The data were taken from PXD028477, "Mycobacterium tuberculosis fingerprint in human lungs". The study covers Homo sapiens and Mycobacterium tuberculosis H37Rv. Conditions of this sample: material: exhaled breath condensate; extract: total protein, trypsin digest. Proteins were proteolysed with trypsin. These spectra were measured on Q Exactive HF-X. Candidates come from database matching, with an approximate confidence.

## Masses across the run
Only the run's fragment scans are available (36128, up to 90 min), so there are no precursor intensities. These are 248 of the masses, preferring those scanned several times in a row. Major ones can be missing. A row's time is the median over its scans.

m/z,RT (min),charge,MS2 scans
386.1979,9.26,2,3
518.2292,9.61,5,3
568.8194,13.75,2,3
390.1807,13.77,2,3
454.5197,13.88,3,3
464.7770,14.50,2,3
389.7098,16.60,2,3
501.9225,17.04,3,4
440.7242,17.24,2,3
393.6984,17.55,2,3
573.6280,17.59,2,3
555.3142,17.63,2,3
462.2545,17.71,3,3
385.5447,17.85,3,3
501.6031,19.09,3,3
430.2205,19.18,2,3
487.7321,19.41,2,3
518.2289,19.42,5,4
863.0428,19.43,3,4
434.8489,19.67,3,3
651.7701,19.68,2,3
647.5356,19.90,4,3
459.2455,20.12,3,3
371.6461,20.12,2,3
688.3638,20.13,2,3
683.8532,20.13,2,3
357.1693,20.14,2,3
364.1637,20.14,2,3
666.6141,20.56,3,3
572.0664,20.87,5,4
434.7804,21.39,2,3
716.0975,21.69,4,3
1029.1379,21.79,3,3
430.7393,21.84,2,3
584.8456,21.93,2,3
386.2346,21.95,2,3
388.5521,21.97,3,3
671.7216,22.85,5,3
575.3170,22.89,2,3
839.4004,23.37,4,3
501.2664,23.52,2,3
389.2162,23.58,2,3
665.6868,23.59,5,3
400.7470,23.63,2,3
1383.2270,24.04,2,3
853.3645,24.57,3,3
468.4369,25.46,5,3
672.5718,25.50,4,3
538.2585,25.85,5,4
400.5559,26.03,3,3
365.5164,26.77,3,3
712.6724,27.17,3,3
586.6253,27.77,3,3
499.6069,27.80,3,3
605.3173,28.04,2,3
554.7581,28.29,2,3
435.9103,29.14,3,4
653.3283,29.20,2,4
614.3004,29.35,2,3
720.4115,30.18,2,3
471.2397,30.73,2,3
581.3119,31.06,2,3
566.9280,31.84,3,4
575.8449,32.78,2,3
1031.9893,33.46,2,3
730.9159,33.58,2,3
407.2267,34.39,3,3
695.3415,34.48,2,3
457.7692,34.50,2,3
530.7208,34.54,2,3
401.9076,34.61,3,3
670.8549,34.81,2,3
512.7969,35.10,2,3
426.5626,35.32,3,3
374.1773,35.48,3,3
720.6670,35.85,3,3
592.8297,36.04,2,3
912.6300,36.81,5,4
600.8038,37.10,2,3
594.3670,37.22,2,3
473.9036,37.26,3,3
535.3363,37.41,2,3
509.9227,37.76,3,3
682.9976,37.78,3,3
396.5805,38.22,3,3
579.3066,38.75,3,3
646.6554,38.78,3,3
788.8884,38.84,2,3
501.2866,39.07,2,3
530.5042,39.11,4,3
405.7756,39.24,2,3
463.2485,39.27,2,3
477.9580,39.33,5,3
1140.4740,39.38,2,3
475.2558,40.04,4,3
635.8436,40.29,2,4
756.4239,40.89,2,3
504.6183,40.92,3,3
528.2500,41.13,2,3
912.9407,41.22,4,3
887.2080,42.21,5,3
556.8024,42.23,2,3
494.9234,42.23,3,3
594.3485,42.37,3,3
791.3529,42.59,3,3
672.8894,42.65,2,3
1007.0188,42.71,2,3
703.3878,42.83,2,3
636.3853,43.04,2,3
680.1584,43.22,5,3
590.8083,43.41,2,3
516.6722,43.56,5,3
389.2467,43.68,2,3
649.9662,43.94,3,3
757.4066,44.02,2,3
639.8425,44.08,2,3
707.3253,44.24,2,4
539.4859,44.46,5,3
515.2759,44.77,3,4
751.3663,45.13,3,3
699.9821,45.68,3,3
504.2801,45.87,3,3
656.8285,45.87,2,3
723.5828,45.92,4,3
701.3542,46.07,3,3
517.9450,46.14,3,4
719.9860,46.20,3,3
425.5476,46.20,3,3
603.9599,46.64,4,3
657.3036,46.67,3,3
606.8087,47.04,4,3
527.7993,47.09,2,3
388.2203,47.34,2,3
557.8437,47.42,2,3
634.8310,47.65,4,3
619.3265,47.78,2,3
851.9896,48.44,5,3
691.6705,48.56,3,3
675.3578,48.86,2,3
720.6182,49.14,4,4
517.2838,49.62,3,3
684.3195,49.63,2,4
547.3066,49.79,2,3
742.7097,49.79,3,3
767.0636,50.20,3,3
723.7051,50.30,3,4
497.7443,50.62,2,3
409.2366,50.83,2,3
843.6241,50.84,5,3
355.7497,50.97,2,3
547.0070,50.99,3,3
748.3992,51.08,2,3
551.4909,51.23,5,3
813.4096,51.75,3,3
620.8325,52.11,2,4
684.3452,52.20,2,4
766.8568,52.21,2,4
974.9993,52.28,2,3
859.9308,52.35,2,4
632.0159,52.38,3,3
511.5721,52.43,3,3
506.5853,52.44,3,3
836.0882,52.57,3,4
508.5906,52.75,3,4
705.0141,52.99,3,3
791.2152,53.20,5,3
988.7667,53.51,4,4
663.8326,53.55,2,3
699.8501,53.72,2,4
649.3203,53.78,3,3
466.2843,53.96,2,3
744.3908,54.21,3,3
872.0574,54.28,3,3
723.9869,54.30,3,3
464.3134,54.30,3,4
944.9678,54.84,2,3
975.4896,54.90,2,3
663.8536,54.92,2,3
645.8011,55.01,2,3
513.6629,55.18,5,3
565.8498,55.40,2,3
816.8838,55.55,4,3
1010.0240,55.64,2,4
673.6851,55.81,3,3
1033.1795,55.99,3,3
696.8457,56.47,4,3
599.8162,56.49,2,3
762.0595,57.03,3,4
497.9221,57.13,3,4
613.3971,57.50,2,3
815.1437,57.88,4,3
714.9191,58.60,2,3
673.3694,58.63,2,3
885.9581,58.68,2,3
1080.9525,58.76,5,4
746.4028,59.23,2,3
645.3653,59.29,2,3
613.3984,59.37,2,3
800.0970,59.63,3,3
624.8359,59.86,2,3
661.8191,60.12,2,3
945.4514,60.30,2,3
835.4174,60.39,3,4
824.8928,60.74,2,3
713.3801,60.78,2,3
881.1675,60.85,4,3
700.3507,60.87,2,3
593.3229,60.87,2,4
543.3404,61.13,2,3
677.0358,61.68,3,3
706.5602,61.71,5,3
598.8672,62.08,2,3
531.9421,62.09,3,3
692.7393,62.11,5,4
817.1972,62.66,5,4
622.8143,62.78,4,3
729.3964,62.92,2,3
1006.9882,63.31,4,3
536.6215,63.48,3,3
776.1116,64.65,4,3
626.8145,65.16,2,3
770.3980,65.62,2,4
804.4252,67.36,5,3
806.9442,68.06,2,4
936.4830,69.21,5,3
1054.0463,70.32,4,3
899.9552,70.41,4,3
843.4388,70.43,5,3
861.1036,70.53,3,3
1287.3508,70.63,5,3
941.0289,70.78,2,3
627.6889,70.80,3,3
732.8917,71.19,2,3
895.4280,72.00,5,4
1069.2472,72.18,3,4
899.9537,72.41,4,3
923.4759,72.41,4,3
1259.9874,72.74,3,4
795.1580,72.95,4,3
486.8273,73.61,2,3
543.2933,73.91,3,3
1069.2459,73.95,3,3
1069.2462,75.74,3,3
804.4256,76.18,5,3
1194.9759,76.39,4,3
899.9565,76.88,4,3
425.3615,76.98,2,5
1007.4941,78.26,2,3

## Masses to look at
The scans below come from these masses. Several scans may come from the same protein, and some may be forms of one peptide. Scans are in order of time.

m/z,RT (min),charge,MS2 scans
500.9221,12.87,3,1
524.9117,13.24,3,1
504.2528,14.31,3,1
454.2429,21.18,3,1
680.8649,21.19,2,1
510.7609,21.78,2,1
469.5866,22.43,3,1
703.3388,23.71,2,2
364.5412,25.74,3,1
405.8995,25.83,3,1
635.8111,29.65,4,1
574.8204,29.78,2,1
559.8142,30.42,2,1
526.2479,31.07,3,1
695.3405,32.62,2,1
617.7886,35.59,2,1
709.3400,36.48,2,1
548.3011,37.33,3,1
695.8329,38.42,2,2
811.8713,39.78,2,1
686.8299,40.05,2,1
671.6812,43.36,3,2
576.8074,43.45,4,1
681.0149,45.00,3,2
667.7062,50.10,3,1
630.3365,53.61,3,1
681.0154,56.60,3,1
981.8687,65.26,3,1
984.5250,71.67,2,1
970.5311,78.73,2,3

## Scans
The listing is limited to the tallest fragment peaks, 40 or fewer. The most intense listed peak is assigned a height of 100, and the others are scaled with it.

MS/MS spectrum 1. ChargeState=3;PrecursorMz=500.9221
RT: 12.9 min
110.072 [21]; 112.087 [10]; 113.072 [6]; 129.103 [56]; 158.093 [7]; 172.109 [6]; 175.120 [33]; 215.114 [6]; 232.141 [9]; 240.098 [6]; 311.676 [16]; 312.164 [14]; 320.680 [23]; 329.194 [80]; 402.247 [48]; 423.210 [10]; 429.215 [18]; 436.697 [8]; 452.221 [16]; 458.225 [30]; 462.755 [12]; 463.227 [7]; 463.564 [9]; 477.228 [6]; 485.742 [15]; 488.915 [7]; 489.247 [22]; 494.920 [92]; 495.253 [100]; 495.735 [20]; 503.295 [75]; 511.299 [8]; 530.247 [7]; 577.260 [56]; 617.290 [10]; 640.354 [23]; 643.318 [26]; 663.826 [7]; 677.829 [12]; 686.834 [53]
Potential peptides: unidentified

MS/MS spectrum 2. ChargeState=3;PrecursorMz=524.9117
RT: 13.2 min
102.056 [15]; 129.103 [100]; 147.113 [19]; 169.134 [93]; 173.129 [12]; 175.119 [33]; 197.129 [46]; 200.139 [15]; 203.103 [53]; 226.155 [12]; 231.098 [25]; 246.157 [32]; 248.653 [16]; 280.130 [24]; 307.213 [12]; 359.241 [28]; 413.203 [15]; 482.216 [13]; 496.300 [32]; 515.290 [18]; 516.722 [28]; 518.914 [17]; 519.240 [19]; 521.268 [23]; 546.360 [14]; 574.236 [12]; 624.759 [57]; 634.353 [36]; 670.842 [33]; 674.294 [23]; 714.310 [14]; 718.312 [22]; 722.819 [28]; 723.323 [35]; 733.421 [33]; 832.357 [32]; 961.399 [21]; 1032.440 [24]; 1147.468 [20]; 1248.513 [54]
Potential peptides:
- KPVTDAENC[Cysteinyl]HLAR (confidence 90%)
Assignments:
175.119 → y1+
246.157 → y2+
359.241 → y3+
496.300 → y4+
248.653 → y4++
718.312 → y5+
832.357 → y6+
961.399 → y7+
1032.440 → y8+
516.722 → y8++
1147.468 → y9+
574.236 → y9++
1248.513 → y10+
624.759 → y10++
674.294 → y11++
722.819 → y12++
482.216 → y12+++
226.155 → b2+
714.310 → y12-NH3++
307.213 → b3-H2O+
518.914 → precursor-H2O+++
519.240 → precursor-NH3+++
169.134 → internal PV-CO
197.129 → internal PV
413.203 → internal PVTD
102.056 → imm E
723.323 → y12++ isotope

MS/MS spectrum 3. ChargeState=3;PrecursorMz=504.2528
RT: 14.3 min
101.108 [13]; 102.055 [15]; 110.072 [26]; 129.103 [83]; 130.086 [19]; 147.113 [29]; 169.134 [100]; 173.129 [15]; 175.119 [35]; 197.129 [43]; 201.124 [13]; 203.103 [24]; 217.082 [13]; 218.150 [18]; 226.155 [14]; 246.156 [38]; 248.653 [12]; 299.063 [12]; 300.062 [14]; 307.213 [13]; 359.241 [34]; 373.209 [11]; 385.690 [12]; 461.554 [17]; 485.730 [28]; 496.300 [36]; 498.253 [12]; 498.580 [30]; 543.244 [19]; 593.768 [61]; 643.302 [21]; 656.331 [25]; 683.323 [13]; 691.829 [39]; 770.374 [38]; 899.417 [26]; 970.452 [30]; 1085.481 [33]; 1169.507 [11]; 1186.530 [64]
Relative to scan 2, this peptide measures about 61.98 Da lighter. The peaks in common include scan 2's b2+, y1+, y2+, y3+, y4+ and y4++. Shifted by that mass, divided by the ion's charge: scan 2's y5+ to 656.331, y6+ to 770.374, y7+ to 899.417, y8+ to 970.452, y8++ to 485.730.
Potential peptides:
- KPVTDAENC[Carbamidomethyl]HLAR (confidence 99%)
Assignments:
175.119 → y1+
246.156 → y2+
359.241 → y3+
496.300 → y4+
248.653 → y4++
656.331 → y5+
770.374 → y6+
385.690 → y6++
899.417 → y7+
970.452 → y8+
485.730 → y8++
1085.481 → y9+
543.244 → y9++
1186.530 → y10+
593.768 → y10++
643.302 → y11++
691.829 → y12++
461.554 → y12+++
226.155 → b2+
1169.507 → y10-NH3+
307.213 → b3-H2O+
101.108 → a1+
498.253 → precursor-H2O+++
498.580 → precursor-NH3+++
169.134 → internal PV-CO
173.129 → internal VT-CO
197.129 → internal PV
201.124 → internal VT
217.082 → internal TD
102.055 → imm E
110.072 → imm H

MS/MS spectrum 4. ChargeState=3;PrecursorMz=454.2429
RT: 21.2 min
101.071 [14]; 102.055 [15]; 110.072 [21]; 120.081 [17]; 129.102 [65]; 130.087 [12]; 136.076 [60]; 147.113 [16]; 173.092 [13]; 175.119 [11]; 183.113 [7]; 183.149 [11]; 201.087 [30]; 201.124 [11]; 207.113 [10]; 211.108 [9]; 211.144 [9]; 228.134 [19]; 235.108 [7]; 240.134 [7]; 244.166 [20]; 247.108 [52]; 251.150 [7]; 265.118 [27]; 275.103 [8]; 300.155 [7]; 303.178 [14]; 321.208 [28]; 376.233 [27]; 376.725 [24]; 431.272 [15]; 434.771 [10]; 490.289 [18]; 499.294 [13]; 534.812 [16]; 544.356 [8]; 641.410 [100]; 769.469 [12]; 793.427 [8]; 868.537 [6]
Potential peptides:
- EYAEVQPLKGAR (confidence 90%)
From: Adenosylhomocysteinase (ahcY, P9WGV3, Mycobacterium tuberculosis)
Assignments:
175.119 → y1+
303.178 → y3+
431.272 → y4+
544.356 → y5+
641.410 → y6+
321.208 → y6++
769.469 → y7+
868.537 → y8+
434.771 → y8++
499.294 → y9++
534.812 → y10++
376.725 → y7-NH3++
490.289 → y9-H2O++
275.103 → b2-H2O+
102.055 → a1+
265.118 → a2+
173.092 → internal AE-CO
183.149 → internal PL-CO
201.087 → internal AE
207.113 → internal YA-CO
211.144 → internal PL
228.134 → internal VQ
235.108 → internal YA
300.155 → internal AEV
101.071 → imm Q
136.076 → imm Y

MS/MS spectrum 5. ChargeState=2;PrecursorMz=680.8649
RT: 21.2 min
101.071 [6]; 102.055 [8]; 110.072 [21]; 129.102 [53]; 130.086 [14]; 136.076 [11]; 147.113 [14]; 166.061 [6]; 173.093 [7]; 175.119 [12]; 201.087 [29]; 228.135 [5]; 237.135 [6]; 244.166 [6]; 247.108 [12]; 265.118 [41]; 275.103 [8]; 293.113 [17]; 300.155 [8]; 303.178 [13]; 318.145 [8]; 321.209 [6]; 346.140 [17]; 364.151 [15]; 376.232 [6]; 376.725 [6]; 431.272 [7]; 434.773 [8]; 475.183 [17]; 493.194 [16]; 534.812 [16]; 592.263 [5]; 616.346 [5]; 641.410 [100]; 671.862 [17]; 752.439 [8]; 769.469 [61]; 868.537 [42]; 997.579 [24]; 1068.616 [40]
Same neutral mass as scan 4, at another charge and at about the same time. Shared peaks include scan 4's y3+, y4+, y6+, y6++, y7+, y8+, y8++ and y10++.
Potential peptides:
- EYAEVQPLKGAR (confidence 99%)
From: Adenosylhomocysteinase (ahcY, P9WGV3, Mycobacterium tuberculosis)
Assignments:
175.119 → y1+
303.178 → y3+
431.272 → y4+
641.410 → y6+
321.209 → y6++
769.469 → y7+
868.537 → y8+
434.773 → y8++
997.579 → y9+
1068.616 → y10+
534.812 → y10++
616.346 → y11++
293.113 → b2+
364.151 → b3+
493.194 → b4+
592.263 → b5+
752.439 → y7-NH3+
376.725 → y7-NH3++
275.103 → b2-H2O+
346.140 → b3-H2O+
475.183 → b4-H2O+
102.055 → a1+
265.118 → a2+
671.862 → precursor-H2O++
173.093 → internal AE-CO
201.087 → internal AE
228.135 → internal VQ
300.155 → internal AEV
101.071 → imm Q
136.076 → imm Y

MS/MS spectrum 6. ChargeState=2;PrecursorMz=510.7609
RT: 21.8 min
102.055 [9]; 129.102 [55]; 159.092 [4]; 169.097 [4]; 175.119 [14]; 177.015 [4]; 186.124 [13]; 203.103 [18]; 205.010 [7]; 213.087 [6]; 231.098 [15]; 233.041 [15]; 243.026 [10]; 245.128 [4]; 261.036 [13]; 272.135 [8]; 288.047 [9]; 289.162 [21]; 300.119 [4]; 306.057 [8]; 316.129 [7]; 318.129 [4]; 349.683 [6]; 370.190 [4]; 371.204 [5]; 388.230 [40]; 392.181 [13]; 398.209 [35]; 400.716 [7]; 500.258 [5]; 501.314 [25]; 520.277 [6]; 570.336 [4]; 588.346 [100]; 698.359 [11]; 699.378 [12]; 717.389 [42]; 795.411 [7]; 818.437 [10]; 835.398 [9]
Potential peptides:
- GKWEKPFE (confidence 40%)
Assignments:
392.181 → y3+
520.277 → y4+
835.398 → y6+
186.124 → b2+
169.097 → b2-NH3+
102.055 → imm E
159.092 → imm W

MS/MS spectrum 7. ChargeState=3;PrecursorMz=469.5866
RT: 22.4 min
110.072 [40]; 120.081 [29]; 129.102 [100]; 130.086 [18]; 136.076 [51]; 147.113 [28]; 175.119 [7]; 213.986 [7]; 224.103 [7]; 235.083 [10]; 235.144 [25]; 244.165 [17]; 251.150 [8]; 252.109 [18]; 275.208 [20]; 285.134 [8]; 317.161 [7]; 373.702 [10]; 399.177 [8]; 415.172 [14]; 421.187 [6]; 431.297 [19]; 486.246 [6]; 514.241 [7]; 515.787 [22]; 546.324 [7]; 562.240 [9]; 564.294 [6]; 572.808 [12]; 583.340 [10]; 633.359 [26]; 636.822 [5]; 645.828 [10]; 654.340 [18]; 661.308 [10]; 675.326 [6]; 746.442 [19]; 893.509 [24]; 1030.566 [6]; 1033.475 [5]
Potential peptides:
- VYNHFISDGVKK (confidence 99%)
Assignments:
147.113 → y1+
275.208 → y2+
431.297 → y4+
546.324 → y5+
633.359 → y6+
746.442 → y7+
893.509 → y8+
1030.566 → y9+
515.787 → y9++
572.808 → y10++
654.340 → y11++
514.241 → b4+
661.308 → b5+
1033.475 → b9+
129.102 → y1-H2O+
130.086 → y1-NH3+
564.294 → y10-NH3++
645.828 → y11-NH3++
235.144 → a2+
486.246 → a4+
252.109 → internal NH
285.134 → internal HF
399.177 → internal NHF
415.172 → internal YNH
562.240 → internal YNHF
110.072 → imm H
120.081 → imm F
136.076 → imm Y

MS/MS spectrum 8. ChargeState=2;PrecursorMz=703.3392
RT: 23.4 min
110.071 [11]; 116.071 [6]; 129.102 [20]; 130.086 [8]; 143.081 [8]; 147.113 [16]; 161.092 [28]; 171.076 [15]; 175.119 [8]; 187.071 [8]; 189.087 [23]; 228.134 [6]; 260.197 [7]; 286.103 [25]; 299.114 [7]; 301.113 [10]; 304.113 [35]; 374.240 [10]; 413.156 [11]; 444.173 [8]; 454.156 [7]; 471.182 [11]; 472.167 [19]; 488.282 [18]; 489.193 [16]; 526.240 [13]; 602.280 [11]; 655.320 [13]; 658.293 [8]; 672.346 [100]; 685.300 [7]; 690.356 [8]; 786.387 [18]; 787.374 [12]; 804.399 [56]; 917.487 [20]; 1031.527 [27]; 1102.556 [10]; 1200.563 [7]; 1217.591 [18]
Potential peptides:
- TSDANINW[Oxidation]NNLK (confidence 90%)
Assignments:
147.113 → y1+
260.197 → y2+
374.240 → y3+
488.282 → y4+
690.356 → y5+
804.399 → y6+
917.487 → y7+
1031.527 → y8+
1102.556 → y9+
1217.591 → y10+
189.087 → b2+
304.113 → b3+
489.193 → b5+
602.280 → b6+
129.102 → y1-H2O+
130.086 → y1-NH3+
787.374 → y6-NH3+
1200.563 → y10-NH3+
171.076 → b2-H2O+
286.103 → b3-H2O+
471.182 → b5-H2O+
472.167 → b5-NH3+
161.092 → a2+
187.071 → internal DA
228.134 → internal NI
301.113 → internal DAN

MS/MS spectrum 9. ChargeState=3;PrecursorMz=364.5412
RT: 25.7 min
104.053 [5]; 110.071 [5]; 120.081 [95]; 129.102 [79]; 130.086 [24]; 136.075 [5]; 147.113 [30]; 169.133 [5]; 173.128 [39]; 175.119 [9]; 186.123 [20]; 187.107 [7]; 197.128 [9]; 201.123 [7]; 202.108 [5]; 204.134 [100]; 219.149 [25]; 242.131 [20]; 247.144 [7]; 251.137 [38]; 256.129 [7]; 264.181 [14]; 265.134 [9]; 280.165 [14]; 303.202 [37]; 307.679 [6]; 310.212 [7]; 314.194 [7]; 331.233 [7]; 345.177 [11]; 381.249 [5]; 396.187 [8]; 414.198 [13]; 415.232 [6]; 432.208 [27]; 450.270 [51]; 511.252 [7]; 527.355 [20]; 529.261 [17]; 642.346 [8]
Potential peptides:
- N[Deamidated]TKSPLFVGK (confidence 98%)
Assignments:
147.113 → y1+
204.134 → y2+
303.202 → y3+
450.270 → y4+
345.177 → b3+
432.208 → b4+
529.261 → b5+
265.134 → b5++
642.346 → b6+
129.102 → y1-H2O+
130.086 → y1-NH3+
186.123 → y2-H2O+
187.107 → y2-NH3+
414.198 → b4-H2O+
511.252 → b5-H2O+
256.129 → b5-H2O++
219.149 → internal FV-CO
247.144 → internal FV
120.081 → imm F

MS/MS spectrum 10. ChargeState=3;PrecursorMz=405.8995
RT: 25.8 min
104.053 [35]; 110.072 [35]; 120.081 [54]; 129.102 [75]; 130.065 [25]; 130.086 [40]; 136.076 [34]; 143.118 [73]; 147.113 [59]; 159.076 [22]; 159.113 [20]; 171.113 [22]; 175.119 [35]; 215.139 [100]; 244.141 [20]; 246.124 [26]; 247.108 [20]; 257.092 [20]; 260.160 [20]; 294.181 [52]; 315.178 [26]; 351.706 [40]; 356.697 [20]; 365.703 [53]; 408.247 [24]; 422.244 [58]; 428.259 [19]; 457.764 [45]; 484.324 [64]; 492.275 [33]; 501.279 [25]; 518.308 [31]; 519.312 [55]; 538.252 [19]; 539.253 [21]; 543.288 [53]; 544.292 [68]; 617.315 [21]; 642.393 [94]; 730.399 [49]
Potential peptides:
- IQHHTLLASPV (confidence 99%)
Assignments:
215.139 → y2+
617.315 → b5+
730.399 → b6+
365.703 → b6++
422.244 → b7++
457.764 → b8++
501.279 → b9++
543.288 → y10-NH3++
356.697 → b6-H2O++
492.275 → b9-H2O++
110.072 → imm H

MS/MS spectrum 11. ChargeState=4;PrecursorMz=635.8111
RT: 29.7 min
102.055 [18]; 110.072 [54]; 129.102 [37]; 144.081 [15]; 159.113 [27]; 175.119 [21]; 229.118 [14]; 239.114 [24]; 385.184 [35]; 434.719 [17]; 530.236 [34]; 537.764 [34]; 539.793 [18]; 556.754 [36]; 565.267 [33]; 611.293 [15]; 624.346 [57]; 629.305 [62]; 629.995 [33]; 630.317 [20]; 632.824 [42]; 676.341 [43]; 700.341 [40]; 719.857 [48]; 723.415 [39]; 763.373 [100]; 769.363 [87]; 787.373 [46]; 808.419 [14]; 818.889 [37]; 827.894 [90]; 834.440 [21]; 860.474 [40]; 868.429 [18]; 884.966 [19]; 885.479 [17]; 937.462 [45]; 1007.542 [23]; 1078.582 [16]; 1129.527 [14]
Potential peptides: no peptide assigned

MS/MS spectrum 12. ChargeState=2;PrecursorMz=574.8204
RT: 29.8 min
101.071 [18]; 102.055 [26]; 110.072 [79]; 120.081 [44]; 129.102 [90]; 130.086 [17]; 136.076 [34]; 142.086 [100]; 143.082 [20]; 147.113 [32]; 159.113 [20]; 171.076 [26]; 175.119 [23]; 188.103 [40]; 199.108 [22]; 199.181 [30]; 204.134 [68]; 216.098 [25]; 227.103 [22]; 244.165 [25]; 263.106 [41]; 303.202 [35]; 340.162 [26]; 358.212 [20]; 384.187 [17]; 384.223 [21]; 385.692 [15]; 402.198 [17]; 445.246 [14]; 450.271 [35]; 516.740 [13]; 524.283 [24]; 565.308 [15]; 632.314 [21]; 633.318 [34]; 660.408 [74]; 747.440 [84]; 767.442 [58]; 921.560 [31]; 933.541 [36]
Against scan 9, this peptide measures about 57.02 Da heavier. Recurring here: scan 9's y1+, y2+, y3+ and y4+. Shifted by that mass: scan 9's b3+ to 402.198.
Potential peptides:
- NTK[Carboxymethyl]SPLFVGK (confidence 75%)
Assignments:
147.113 → y1+
204.134 → y2+
303.202 → y3+
450.271 → y4+
660.408 → y6+
747.440 → y7+
933.541 → y8+
216.098 → b2+
402.198 → b3+
129.102 → y1-H2O+
130.086 → y1-NH3+
384.187 → b3-H2O+
188.103 → a2+
358.212 → internal PLF
445.246 → internal SPLF
120.081 → imm F

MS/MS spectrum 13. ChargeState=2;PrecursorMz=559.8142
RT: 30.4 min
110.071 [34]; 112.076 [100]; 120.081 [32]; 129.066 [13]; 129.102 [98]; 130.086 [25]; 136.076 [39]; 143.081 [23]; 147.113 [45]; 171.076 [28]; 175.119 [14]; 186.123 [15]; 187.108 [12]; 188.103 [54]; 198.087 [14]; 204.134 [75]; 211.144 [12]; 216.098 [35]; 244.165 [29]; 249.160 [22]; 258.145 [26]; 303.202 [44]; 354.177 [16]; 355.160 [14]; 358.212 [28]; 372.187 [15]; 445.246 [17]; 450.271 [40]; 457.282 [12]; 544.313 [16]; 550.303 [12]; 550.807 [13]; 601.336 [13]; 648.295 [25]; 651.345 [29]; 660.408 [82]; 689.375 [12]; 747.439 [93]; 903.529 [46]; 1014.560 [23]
Compared with scan 9, the neutral mass is about 27.01 Da heavier. Recurring here: that scan's y1+, y2+, y3+ and y4+. Shifted by that mass: that scan's b3+ to 372.187.
Potential peptides:
- NTK[Formyl]SPLFVGK (confidence 90%)
Assignments:
147.113 → y1+
204.134 → y2+
303.202 → y3+
450.271 → y4+
660.408 → y6+
747.439 → y7+
903.529 → y8+
216.098 → b2+
372.187 → b3+
129.102 → y1-H2O+
130.086 → y1-NH3+
186.123 → y2-H2O+
187.108 → y2-NH3+
198.087 → b2-H2O+
354.177 → b3-H2O+
355.160 → b3-NH3+
651.345 → b6-H2O+
188.103 → a2+
550.807 → precursor-H2O++
211.144 → internal PL
258.145 → internal TK[Formyl]
358.212 → internal PLF
445.246 → internal SPLF
457.282 → internal PLFV
120.081 → imm F

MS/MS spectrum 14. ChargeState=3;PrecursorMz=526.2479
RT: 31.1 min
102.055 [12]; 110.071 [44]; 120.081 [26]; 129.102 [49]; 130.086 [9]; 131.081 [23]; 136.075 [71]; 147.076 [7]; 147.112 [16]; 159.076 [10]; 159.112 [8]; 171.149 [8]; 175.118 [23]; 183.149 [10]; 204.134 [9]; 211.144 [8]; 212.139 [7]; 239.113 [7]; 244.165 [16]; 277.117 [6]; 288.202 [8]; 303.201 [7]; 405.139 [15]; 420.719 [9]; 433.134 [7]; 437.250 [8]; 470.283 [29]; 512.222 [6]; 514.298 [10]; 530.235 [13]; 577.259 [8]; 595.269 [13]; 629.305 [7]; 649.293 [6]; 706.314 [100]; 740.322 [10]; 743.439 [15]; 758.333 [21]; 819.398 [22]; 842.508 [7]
Potential peptides:
- KTYDSYLGD[Dehydrated]DYVR (confidence 45%)
- KTYDSYLGDD[Dehydrated]YVR (confidence 45%)
Assignments (first sequence):
175.118 → y1+
437.250 → y3+
649.293 → y5+
706.314 → y6+
819.398 → y7+
595.269 → b5+
758.333 → b6+
212.139 → b2-H2O+
577.259 → b5-H2O+
740.322 → b6-H2O+
433.134 → internal GD[Dehydrated]DY
136.075 → imm Y

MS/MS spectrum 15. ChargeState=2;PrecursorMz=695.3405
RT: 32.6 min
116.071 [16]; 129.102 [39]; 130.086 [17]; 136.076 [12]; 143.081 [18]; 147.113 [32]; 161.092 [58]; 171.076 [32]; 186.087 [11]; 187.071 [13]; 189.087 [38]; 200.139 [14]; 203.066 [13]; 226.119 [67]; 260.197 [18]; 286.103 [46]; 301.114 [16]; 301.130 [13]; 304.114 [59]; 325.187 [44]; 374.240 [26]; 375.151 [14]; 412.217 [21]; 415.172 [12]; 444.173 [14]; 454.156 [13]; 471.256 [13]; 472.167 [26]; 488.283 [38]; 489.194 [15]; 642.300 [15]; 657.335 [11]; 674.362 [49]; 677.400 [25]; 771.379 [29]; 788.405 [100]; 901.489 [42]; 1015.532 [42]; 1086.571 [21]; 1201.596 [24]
Relative to scan 8, this peptide measures about 16.00 Da lighter. Recurring here: scan 8's b2+, b3+, b5+, y1+, y2+, y3+ and y4+. Moved by the same mass: that scan's y5+ to 674.362, y6+ to 788.405, y7+ to 901.489, y8+ to 1015.532, y9+ to 1086.571.
Potential peptides:
- TSDANINWNNLK (confidence 99%)
Assignments:
147.113 → y1+
260.197 → y2+
374.240 → y3+
488.283 → y4+
674.362 → y5+
788.405 → y6+
901.489 → y7+
1015.532 → y8+
1086.571 → y9+
1201.596 → y10+
189.087 → b2+
304.114 → b3+
375.151 → b4+
489.194 → b5+
129.102 → y1-H2O+
130.086 → y1-NH3+
471.256 → y4-NH3+
657.335 → y5-NH3+
771.379 → y6-NH3+
171.076 → b2-H2O+
286.103 → b3-H2O+
472.167 → b5-NH3+
161.092 → a2+
186.087 → internal AN
187.071 → internal DA
203.066 → internal SD
301.114 → internal DAN
301.130 → internal NW
415.172 → internal NWN

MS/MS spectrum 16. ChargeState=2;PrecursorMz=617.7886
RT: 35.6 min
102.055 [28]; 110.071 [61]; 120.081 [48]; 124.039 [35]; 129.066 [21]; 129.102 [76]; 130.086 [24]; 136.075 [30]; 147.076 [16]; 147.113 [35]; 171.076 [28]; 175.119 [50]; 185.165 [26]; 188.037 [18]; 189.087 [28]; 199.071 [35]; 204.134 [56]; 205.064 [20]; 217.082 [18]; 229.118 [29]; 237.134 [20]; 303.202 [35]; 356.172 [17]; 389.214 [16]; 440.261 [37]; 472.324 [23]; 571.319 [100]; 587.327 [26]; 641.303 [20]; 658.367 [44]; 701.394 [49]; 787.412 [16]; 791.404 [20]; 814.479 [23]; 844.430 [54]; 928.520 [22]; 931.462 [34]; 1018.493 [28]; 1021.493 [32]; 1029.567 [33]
Potential peptides:
- ESSSGEAFHVGK (confidence 99%)
Assignments:
147.113 → y1+
204.134 → y2+
303.202 → y3+
440.261 → y4+
587.327 → y5+
658.367 → y6+
787.412 → y7+
844.430 → y8+
931.462 → y9+
1018.493 → y10+
217.082 → b2+
129.102 → y1-H2O+
130.086 → y1-NH3+
199.071 → b2-H2O+
102.055 → a1+
189.087 → a2+
237.134 → internal HV
356.172 → internal AFH
110.071 → imm H
120.081 → imm F

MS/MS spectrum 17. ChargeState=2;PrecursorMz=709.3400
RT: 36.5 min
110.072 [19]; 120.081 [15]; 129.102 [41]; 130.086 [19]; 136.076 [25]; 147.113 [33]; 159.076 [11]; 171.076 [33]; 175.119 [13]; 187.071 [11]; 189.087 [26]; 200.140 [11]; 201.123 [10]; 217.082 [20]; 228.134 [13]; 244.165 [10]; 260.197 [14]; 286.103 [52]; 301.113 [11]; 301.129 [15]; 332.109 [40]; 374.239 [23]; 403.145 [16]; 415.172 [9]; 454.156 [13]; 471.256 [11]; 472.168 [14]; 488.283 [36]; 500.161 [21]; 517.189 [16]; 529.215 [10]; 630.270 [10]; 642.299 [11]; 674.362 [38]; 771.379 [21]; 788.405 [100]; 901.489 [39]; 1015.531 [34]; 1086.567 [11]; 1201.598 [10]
Relative to scan 15, the neutral mass is about 28.00 Da heavier. The peaks in common include that scan's y3+, y4+, y5+, y6+, y7+, y8+, y9+ and y10+. Shifted by that mass: that scan's b2+ to 217.082, b3+ to 332.109, b4+ to 403.145, b5+ to 517.189.
Potential peptides:
- [Formyl]-TSDANINWNNLK (confidence 65%)
- TS[Formyl]DANINWNNLK (confidence 15%)
- T[Formyl]SDANINWNNLK (confidence 5%)
Assignments (first sequence):
147.113 → y1+
260.197 → y2+
374.239 → y3+
488.283 → y4+
674.362 → y5+
788.405 → y6+
901.489 → y7+
1015.531 → y8+
1086.567 → y9+
1201.598 → y10+
217.082 → b2+
332.109 → b3+
403.145 → b4+
517.189 → b5+
630.270 → b6+
129.102 → y1-H2O+
130.086 → y1-NH3+
471.256 → y4-NH3+
771.379 → y6-NH3+
500.161 → b5-NH3+
189.087 → a2+
159.076 → internal DA-CO
187.071 → internal DA
200.140 → internal NI-CO
228.134 → internal NI
301.113 → internal DAN
301.129 → internal NW
415.172 → internal NWN
529.215 → internal NWNN

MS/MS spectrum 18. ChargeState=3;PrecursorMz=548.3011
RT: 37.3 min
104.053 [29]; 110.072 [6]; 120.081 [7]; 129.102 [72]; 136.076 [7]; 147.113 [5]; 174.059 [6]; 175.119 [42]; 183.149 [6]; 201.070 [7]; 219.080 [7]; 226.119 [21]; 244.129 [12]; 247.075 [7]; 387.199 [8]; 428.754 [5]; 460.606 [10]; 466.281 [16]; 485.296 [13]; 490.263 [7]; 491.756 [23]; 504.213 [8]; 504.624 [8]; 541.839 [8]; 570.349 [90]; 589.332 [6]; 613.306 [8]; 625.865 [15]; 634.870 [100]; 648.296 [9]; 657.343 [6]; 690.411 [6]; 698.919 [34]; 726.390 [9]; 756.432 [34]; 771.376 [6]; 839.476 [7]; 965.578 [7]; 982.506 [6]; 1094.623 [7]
Potential peptides:
- MDKEGLLLLSRPDR (confidence 99%)
Assignments:
175.119 → y1+
387.199 → y3+
428.754 → y7++
485.296 → y8++
541.839 → y9++
570.349 → y10++
634.870 → y11++
698.919 → y12++
466.281 → y12+++
756.432 → y13++
504.624 → y13+++
247.075 → b2+
504.213 → b4+
613.306 → y5-NH3+
726.390 → y6-NH3+
839.476 → y7-NH3+
625.865 → y11-H2O++
690.411 → y12-NH3++
219.080 → a2+
244.129 → internal DK
104.053 → imm M

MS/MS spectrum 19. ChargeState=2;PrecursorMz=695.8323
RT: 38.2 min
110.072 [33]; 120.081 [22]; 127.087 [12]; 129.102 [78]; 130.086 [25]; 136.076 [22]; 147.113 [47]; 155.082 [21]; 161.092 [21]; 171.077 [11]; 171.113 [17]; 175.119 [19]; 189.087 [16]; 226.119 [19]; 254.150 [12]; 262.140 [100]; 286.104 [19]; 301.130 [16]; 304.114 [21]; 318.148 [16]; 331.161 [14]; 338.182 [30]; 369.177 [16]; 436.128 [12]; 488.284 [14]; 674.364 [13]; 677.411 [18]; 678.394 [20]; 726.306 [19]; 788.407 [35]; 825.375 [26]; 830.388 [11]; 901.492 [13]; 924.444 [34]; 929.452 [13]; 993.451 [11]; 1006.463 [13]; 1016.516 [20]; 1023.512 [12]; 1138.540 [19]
Compared with scan 15, this peptide measures about 0.98 Da heavier. Recurring here: that scan's b2+, b3+, y1+, y4+, y5+, y6+ and y7+. Shifted by that mass: that scan's y8+ to 1016.516.
Potential peptides:
- TSDAN[Deamidated]INWNNLK (confidence 99%)
Assignments:
147.113 → y1+
488.284 → y4+
674.364 → y5+
788.407 → y6+
901.492 → y7+
1016.516 → y8+
189.087 → b2+
304.114 → b3+
129.102 → y1-H2O+
130.086 → y1-NH3+
171.077 → b2-H2O+
286.104 → b3-H2O+
161.092 → a2+

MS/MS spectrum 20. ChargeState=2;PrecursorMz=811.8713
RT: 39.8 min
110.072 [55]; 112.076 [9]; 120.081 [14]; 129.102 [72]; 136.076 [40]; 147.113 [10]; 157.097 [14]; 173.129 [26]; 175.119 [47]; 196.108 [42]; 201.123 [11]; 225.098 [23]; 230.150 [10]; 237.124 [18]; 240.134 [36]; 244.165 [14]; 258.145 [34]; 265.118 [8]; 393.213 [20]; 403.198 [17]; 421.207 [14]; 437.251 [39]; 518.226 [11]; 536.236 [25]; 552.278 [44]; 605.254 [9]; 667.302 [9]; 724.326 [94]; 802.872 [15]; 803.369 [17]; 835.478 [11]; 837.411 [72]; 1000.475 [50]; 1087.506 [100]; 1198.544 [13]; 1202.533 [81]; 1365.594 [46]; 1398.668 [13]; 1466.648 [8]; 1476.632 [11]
Potential peptides:
- [Formyl]-KTYDSYLGDDYVR (confidence 85%)
Assignments:
175.119 → y1+
437.251 → y3+
552.278 → y4+
667.302 → y5+
724.326 → y6+
837.411 → y7+
1000.475 → y8+
1087.506 → y9+
1202.533 → y10+
1365.594 → y11+
1466.648 → y12+
157.097 → b1+
258.145 → b2+
421.207 → b3+
536.236 → b4+
240.134 → b2-H2O+
403.198 → b3-H2O+
518.226 → b4-H2O+
605.254 → b5-H2O+
129.102 → a1+
230.150 → a2+
393.213 → a3+
802.872 → precursor-H2O++
237.124 → internal TY-CO
265.118 → internal TY
136.076 → imm Y
803.369 → precursor-H2O++ isotope

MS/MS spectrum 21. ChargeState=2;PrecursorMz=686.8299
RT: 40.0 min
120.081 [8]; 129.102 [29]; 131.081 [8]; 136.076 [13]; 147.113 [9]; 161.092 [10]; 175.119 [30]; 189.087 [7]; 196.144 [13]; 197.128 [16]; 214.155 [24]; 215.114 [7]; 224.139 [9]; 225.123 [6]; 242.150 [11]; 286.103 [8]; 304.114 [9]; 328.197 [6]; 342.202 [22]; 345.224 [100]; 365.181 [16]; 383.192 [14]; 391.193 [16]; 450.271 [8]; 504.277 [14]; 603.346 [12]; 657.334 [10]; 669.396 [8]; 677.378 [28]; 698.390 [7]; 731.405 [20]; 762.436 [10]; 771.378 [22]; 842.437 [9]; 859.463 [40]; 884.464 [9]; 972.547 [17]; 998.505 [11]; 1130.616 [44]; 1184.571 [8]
Potential peptides:
- TSDANINWN[Ammonia-loss]NLK (confidence 35%)
- TSDANINWNN[Ammonia-loss]LK (confidence 35%)
- TSDANIN[Ammonia-loss]WNNLK (confidence 5%)
Assignments (first sequence):
147.113 → y1+
657.334 → y5+
771.378 → y6+
884.464 → y7+
998.505 → y8+
1184.571 → y10+
189.087 → b2+
304.114 → b3+
129.102 → y1-H2O+
286.103 → b3-H2O+
161.092 → a2+

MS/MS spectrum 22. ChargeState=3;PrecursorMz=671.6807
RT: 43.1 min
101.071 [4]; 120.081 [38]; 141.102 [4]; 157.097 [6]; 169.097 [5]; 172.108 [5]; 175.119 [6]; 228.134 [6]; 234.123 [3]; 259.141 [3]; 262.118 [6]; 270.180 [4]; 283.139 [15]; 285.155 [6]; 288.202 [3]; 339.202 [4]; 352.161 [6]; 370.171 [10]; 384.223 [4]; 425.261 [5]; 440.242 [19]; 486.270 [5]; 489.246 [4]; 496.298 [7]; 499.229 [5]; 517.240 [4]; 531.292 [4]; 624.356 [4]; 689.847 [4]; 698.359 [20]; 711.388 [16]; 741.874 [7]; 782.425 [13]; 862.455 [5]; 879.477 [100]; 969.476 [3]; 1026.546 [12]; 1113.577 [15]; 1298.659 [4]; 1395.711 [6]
Potential peptides:
- VGLNFSPGQSFPASQAHLR (confidence 99%)
Assignments:
175.119 → y1+
288.202 → y2+
425.261 → y3+
496.298 → y4+
624.356 → y5+
711.388 → y6+
782.425 → y7+
879.477 → y8+
440.242 → y8++
1026.546 → y9+
1113.577 → y10+
1298.659 → y12+
1395.711 → y13+
698.359 → y13++
741.874 → y14++
157.097 → b2+
270.180 → b3+
384.223 → b4+
531.292 → b5+
862.455 → y8-NH3+
689.847 → y13-NH3++
969.476 → b10-H2O+
141.102 → internal PA-CO
169.097 → internal PA
228.134 → internal LN
234.123 → internal NF-CO
262.118 → internal NF
283.139 → internal PGQ
285.155 → internal GLN
370.171 → internal SPGQ
517.240 → internal PGQSF
101.071 → imm Q
120.081 → imm F

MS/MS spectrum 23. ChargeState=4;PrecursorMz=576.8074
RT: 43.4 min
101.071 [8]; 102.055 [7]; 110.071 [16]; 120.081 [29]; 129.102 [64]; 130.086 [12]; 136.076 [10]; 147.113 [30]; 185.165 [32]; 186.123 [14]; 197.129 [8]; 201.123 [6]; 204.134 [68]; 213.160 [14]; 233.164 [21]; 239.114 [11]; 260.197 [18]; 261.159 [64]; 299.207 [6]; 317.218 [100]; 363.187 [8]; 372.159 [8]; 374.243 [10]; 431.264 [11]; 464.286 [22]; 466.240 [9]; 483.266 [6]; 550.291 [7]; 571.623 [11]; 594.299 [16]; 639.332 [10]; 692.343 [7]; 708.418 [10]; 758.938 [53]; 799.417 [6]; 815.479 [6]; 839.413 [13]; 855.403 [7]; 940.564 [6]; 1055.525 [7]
Potential peptides: no reliable match

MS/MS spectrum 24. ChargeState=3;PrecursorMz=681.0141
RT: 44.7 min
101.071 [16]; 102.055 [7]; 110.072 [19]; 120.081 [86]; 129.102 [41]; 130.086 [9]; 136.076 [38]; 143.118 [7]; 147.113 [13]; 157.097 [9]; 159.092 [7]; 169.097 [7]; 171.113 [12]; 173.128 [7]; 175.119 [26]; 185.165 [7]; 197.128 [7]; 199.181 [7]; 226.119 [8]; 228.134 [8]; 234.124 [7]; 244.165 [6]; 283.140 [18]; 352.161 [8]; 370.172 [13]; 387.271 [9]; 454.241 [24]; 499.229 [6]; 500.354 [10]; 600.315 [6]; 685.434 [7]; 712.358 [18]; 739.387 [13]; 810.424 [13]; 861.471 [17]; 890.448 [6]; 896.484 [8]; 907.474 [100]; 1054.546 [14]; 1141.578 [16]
Potential peptides:
- VGLNFSPGQSFPAS[Formyl]QAHLR (confidence 35%)
Assignments:
175.119 → y1+
739.387 → y6+
810.424 → y7+
907.474 → y8+
454.241 → y8++
1054.546 → y9+
1141.578 → y10+
712.358 → y13++
157.097 → b2+
890.448 → y8-NH3+
600.315 → b6-H2O+
129.102 → a2+
143.118 → internal GL-CO
169.097 → internal PA
171.113 → internal GL
228.134 → internal LN
283.140 → internal PGQ
370.172 → internal SPGQ
101.071 → imm Q
110.072 → imm H
120.081 → imm F

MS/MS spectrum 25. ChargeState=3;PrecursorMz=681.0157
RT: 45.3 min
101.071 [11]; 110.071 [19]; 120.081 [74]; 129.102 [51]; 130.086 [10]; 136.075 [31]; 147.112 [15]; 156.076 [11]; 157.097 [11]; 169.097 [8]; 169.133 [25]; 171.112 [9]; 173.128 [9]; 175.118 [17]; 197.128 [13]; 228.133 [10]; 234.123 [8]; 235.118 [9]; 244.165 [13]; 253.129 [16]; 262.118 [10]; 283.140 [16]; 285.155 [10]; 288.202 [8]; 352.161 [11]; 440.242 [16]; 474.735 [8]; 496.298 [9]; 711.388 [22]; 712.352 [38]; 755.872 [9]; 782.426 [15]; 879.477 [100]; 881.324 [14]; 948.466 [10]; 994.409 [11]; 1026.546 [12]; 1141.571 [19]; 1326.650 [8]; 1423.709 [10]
Relative to scan 22, this peptide measures about 28.01 Da heavier. Recurring here: scan 22's y1+, y2+, y4+, y6+, y7+, y8+, y8++ and y9+. Moved by the same mass, divided by the ion's charge: scan 22's y10+ to 1141.571, y12+ to 1326.650, y13+ to 1423.709, y13++ to 712.352, y14++ to 755.872.
Potential peptides:
- VGLNFSPGQS[Formyl]FPASQAHLR (confidence 90%)
Assignments:
175.118 → y1+
288.202 → y2+
496.298 → y4+
711.388 → y6+
782.426 → y7+
879.477 → y8+
440.242 → y8++
1026.546 → y9+
1141.571 → y10+
1326.650 → y12+
1423.709 → y13+
712.352 → y13++
755.872 → y14++
157.097 → b2+
129.102 → a2+
169.097 → internal PA
171.112 → internal GL
228.133 → internal LN
234.123 → internal NF-CO
262.118 → internal NF
283.140 → internal PGQ
285.155 → internal GLN
101.071 → imm Q
110.071 → imm H
120.081 → imm F

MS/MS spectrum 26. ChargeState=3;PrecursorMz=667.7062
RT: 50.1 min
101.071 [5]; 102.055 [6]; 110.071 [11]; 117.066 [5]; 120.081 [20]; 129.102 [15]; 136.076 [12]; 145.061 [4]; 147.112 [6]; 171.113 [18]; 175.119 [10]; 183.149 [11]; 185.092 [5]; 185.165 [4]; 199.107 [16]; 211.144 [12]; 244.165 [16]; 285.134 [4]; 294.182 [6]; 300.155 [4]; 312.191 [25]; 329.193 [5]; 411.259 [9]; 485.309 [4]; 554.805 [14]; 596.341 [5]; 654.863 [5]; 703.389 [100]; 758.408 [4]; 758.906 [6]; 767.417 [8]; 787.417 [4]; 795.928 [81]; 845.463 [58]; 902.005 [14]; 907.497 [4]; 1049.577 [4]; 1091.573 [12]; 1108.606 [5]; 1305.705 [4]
Potential peptides:
- TPIVGQPSIPGGPVRLCPGR (confidence 90%)
Assignments:
175.119 → y1+
329.193 → y3+
1108.606 → y11+
554.805 → y11++
654.863 → y13++
703.389 → y14++
767.417 → y15++
795.928 → y16++
845.463 → y17++
902.005 → y18++
199.107 → b2+
312.191 → b3+
411.259 → b4+
596.341 → b6+
1091.573 → y11-NH3+
758.408 → y15-H2O++
758.906 → y15-NH3++
787.417 → y16-NH3++
294.182 → b3-H2O+
171.113 → a2+
183.149 → internal PI-CO
185.092 → internal PS
211.144 → internal PI
101.071 → imm Q

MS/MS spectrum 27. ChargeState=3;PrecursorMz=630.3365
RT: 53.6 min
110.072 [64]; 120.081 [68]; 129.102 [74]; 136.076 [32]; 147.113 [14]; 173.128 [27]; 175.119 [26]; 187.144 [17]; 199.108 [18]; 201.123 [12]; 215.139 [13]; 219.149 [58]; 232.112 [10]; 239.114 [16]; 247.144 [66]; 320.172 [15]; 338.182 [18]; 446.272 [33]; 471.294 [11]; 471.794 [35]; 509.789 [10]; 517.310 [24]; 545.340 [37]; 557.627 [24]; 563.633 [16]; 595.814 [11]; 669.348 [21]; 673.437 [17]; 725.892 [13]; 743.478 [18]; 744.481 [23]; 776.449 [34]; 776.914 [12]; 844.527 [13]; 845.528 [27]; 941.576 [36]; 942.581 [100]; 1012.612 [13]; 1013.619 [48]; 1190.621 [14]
Potential peptides:
- SLHTLFGDELCKVASLR (confidence 99%)
Assignments:
175.119 → y1+
446.272 → y4+
545.340 → y5+
673.437 → y6+
776.449 → y7+
509.789 → y9++
1190.621 → y11+
595.814 → y11++
669.348 → y12++
725.892 → y13++
563.633 → y15+++
201.123 → b2+
338.182 → b3+
320.172 → b3-H2O+
173.128 → a2+
110.072 → imm H
120.081 → imm F

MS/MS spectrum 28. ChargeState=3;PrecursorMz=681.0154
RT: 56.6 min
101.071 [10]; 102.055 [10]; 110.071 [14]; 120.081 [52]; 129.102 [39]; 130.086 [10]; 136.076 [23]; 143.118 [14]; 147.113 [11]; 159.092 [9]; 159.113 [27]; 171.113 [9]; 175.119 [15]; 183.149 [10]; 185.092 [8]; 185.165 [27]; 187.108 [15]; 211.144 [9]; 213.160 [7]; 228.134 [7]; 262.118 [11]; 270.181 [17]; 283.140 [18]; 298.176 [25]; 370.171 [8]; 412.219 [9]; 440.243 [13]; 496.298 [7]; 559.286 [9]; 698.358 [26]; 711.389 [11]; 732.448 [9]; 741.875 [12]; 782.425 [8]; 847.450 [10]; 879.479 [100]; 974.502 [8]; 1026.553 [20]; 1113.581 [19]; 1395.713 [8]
The same precursor as scan 25, but 11 min later. A modification may sit on another residue here, which would move the fragments between the two sites. The peaks in common include scan 25's y1+, y4+, y6+, y7+, y8+, y8++ and y9+.
Potential peptides:
- [Formyl]-VGLNFSPGQSFPASQAHLR (confidence 85%)
Assignments:
175.119 → y1+
496.298 → y4+
711.389 → y6+
782.425 → y7+
879.479 → y8+
440.243 → y8++
1026.553 → y9+
1113.581 → y10+
1395.713 → y13+
698.358 → y13++
741.875 → y14++
185.092 → b2+
298.176 → b3+
412.219 → b4+
559.286 → b5+
270.181 → a3+
143.118 → internal GL-CO
171.113 → internal GL
228.134 → internal LN
262.118 → internal NF
283.140 → internal PGQ
370.171 → internal SPGQ
101.071 → imm Q
110.071 → imm H
120.081 → imm F

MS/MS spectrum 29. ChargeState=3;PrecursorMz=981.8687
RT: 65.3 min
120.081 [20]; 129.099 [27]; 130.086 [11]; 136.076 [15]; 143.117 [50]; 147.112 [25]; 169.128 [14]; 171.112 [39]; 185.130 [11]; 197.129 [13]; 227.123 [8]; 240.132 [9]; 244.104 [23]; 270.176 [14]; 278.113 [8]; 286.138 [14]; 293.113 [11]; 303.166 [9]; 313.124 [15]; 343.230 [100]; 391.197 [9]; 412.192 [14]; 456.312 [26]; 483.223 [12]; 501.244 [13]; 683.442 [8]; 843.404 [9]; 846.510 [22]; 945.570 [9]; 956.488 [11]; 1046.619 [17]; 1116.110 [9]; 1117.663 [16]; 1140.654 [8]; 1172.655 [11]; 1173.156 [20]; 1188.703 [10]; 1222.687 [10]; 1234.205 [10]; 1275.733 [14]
Potential peptides:
- AVDQSVLLM[Oxidation]RPEAELSAATVYNLLPVK (confidence 99%)
Assignments:
147.112 → y1+
343.230 → y3+
456.312 → y4+
683.442 → y6+
846.510 → y7+
945.570 → y8+
1046.619 → y9+
1117.663 → y10+
1188.703 → y11+
1275.733 → y12+
1116.110 → y20++
1172.655 → y21++
171.112 → b2+
286.138 → b3+
130.086 → y1-NH3+
1140.654 → y21-CH4SO++
483.223 → b5-H2O+
956.488 → b9-NH3+
143.117 → a2+
197.129 → internal PV
278.113 → internal YN
391.197 → internal YNL
136.076 → imm Y
1173.156 → y21++ isotope

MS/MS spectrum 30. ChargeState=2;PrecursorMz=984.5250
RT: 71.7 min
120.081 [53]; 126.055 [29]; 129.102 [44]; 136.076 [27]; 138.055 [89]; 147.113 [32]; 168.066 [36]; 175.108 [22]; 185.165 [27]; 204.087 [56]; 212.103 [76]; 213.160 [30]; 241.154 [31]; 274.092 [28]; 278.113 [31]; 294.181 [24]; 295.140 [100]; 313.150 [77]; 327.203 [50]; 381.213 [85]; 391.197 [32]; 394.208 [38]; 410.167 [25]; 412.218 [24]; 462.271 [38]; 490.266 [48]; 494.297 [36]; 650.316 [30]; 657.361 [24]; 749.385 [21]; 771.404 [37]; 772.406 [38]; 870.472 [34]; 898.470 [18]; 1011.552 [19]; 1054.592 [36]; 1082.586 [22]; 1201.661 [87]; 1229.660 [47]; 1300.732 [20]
Potential peptides: no confident match

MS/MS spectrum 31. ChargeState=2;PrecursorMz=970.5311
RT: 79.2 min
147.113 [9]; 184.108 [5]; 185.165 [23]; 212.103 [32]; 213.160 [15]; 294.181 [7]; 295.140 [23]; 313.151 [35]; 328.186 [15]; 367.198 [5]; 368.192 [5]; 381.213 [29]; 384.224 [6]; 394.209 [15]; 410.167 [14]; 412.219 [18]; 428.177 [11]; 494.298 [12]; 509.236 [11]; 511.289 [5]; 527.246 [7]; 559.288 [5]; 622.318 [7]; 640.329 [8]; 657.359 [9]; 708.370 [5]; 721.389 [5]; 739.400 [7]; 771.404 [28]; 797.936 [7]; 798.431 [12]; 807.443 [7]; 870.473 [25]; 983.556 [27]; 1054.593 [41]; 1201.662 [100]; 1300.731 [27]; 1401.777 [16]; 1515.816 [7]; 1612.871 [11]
Potential peptides:
- VLDPNTVFALVNYISFK (confidence 99%)
Assignments:
147.113 → y1+
294.181 → y2+
381.213 → y3+
494.298 → y4+
657.359 → y5+
771.404 → y6+
870.473 → y7+
983.556 → y8+
1054.593 → y9+
1201.662 → y10+
1300.731 → y11+
1401.777 → y12+
1515.816 → y13+
1612.871 → y14+
213.160 → b2+
328.186 → b3+
640.329 → b6+
739.400 → b7+
797.936 → y14-H2O++
798.431 → y14-NH3++
622.318 → b6-H2O+
721.389 → b7-H2O+
185.165 → a2+
184.108 → internal PN-CO
212.103 → internal PN
295.140 → internal PNT-H2O
313.151 → internal PNT
412.219 → internal PNTV
428.177 → internal DPNT
559.288 → internal PNTVF

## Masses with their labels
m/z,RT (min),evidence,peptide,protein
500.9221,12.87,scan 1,no label,-
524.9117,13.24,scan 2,KPVTDAENC[Cysteinyl]HLAR,-
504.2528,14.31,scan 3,KPVTDAENC[Carbamidomethyl]HLAR,-
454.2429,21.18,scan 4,EYAEVQPLKGAR,ahcY
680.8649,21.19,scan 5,EYAEVQPLKGAR,ahcY
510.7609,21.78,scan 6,GKWEKPFE (only a guess),-
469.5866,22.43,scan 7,VYNHFISDGVKK,-
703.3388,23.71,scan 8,TSDANINW[Oxidation]NNLK,-
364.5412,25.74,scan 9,N[Deamidated]TKSPLFVGK,-
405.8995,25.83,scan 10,IQHHTLLASPV,-
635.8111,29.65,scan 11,no label,-
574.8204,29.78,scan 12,NTK[Carboxymethyl]SPLFVGK (uncertain),-
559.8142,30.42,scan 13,NTK[Formyl]SPLFVGK,-
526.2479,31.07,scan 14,KTYDSYLGD[Dehydrated]DYVR (site uncertain),-
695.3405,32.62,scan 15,TSDANINWNNLK,-
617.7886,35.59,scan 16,ESSSGEAFHVGK,-
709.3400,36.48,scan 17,[Formyl]-TSDANINWNNLK (site uncertain),-
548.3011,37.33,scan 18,MDKEGLLLLSRPDR,-
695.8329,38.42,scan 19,TSDAN[Deamidated]INWNNLK,-
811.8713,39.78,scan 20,[Formyl]-KTYDSYLGDDYVR,-
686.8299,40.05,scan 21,TSDANINWN[Ammonia-loss]NLK (only a guess),-
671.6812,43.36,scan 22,VGLNFSPGQSFPASQAHLR,-
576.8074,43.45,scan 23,no label,-
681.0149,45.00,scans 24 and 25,VGLNFSPGQS[Formyl]FPASQAHLR,-
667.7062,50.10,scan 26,TPIVGQPSIPGGPVRLCPGR,-
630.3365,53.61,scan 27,SLHTLFGDELCKVASLR,-
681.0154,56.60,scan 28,[Formyl]-VGLNFSPGQSFPASQAHLR,-
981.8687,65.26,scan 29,AVDQSVLLM[Oxidation]RPEAELSAATVYNLLPVK,-
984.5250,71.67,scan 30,no label,-
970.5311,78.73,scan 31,VLDPNTVFALVNYISFK,-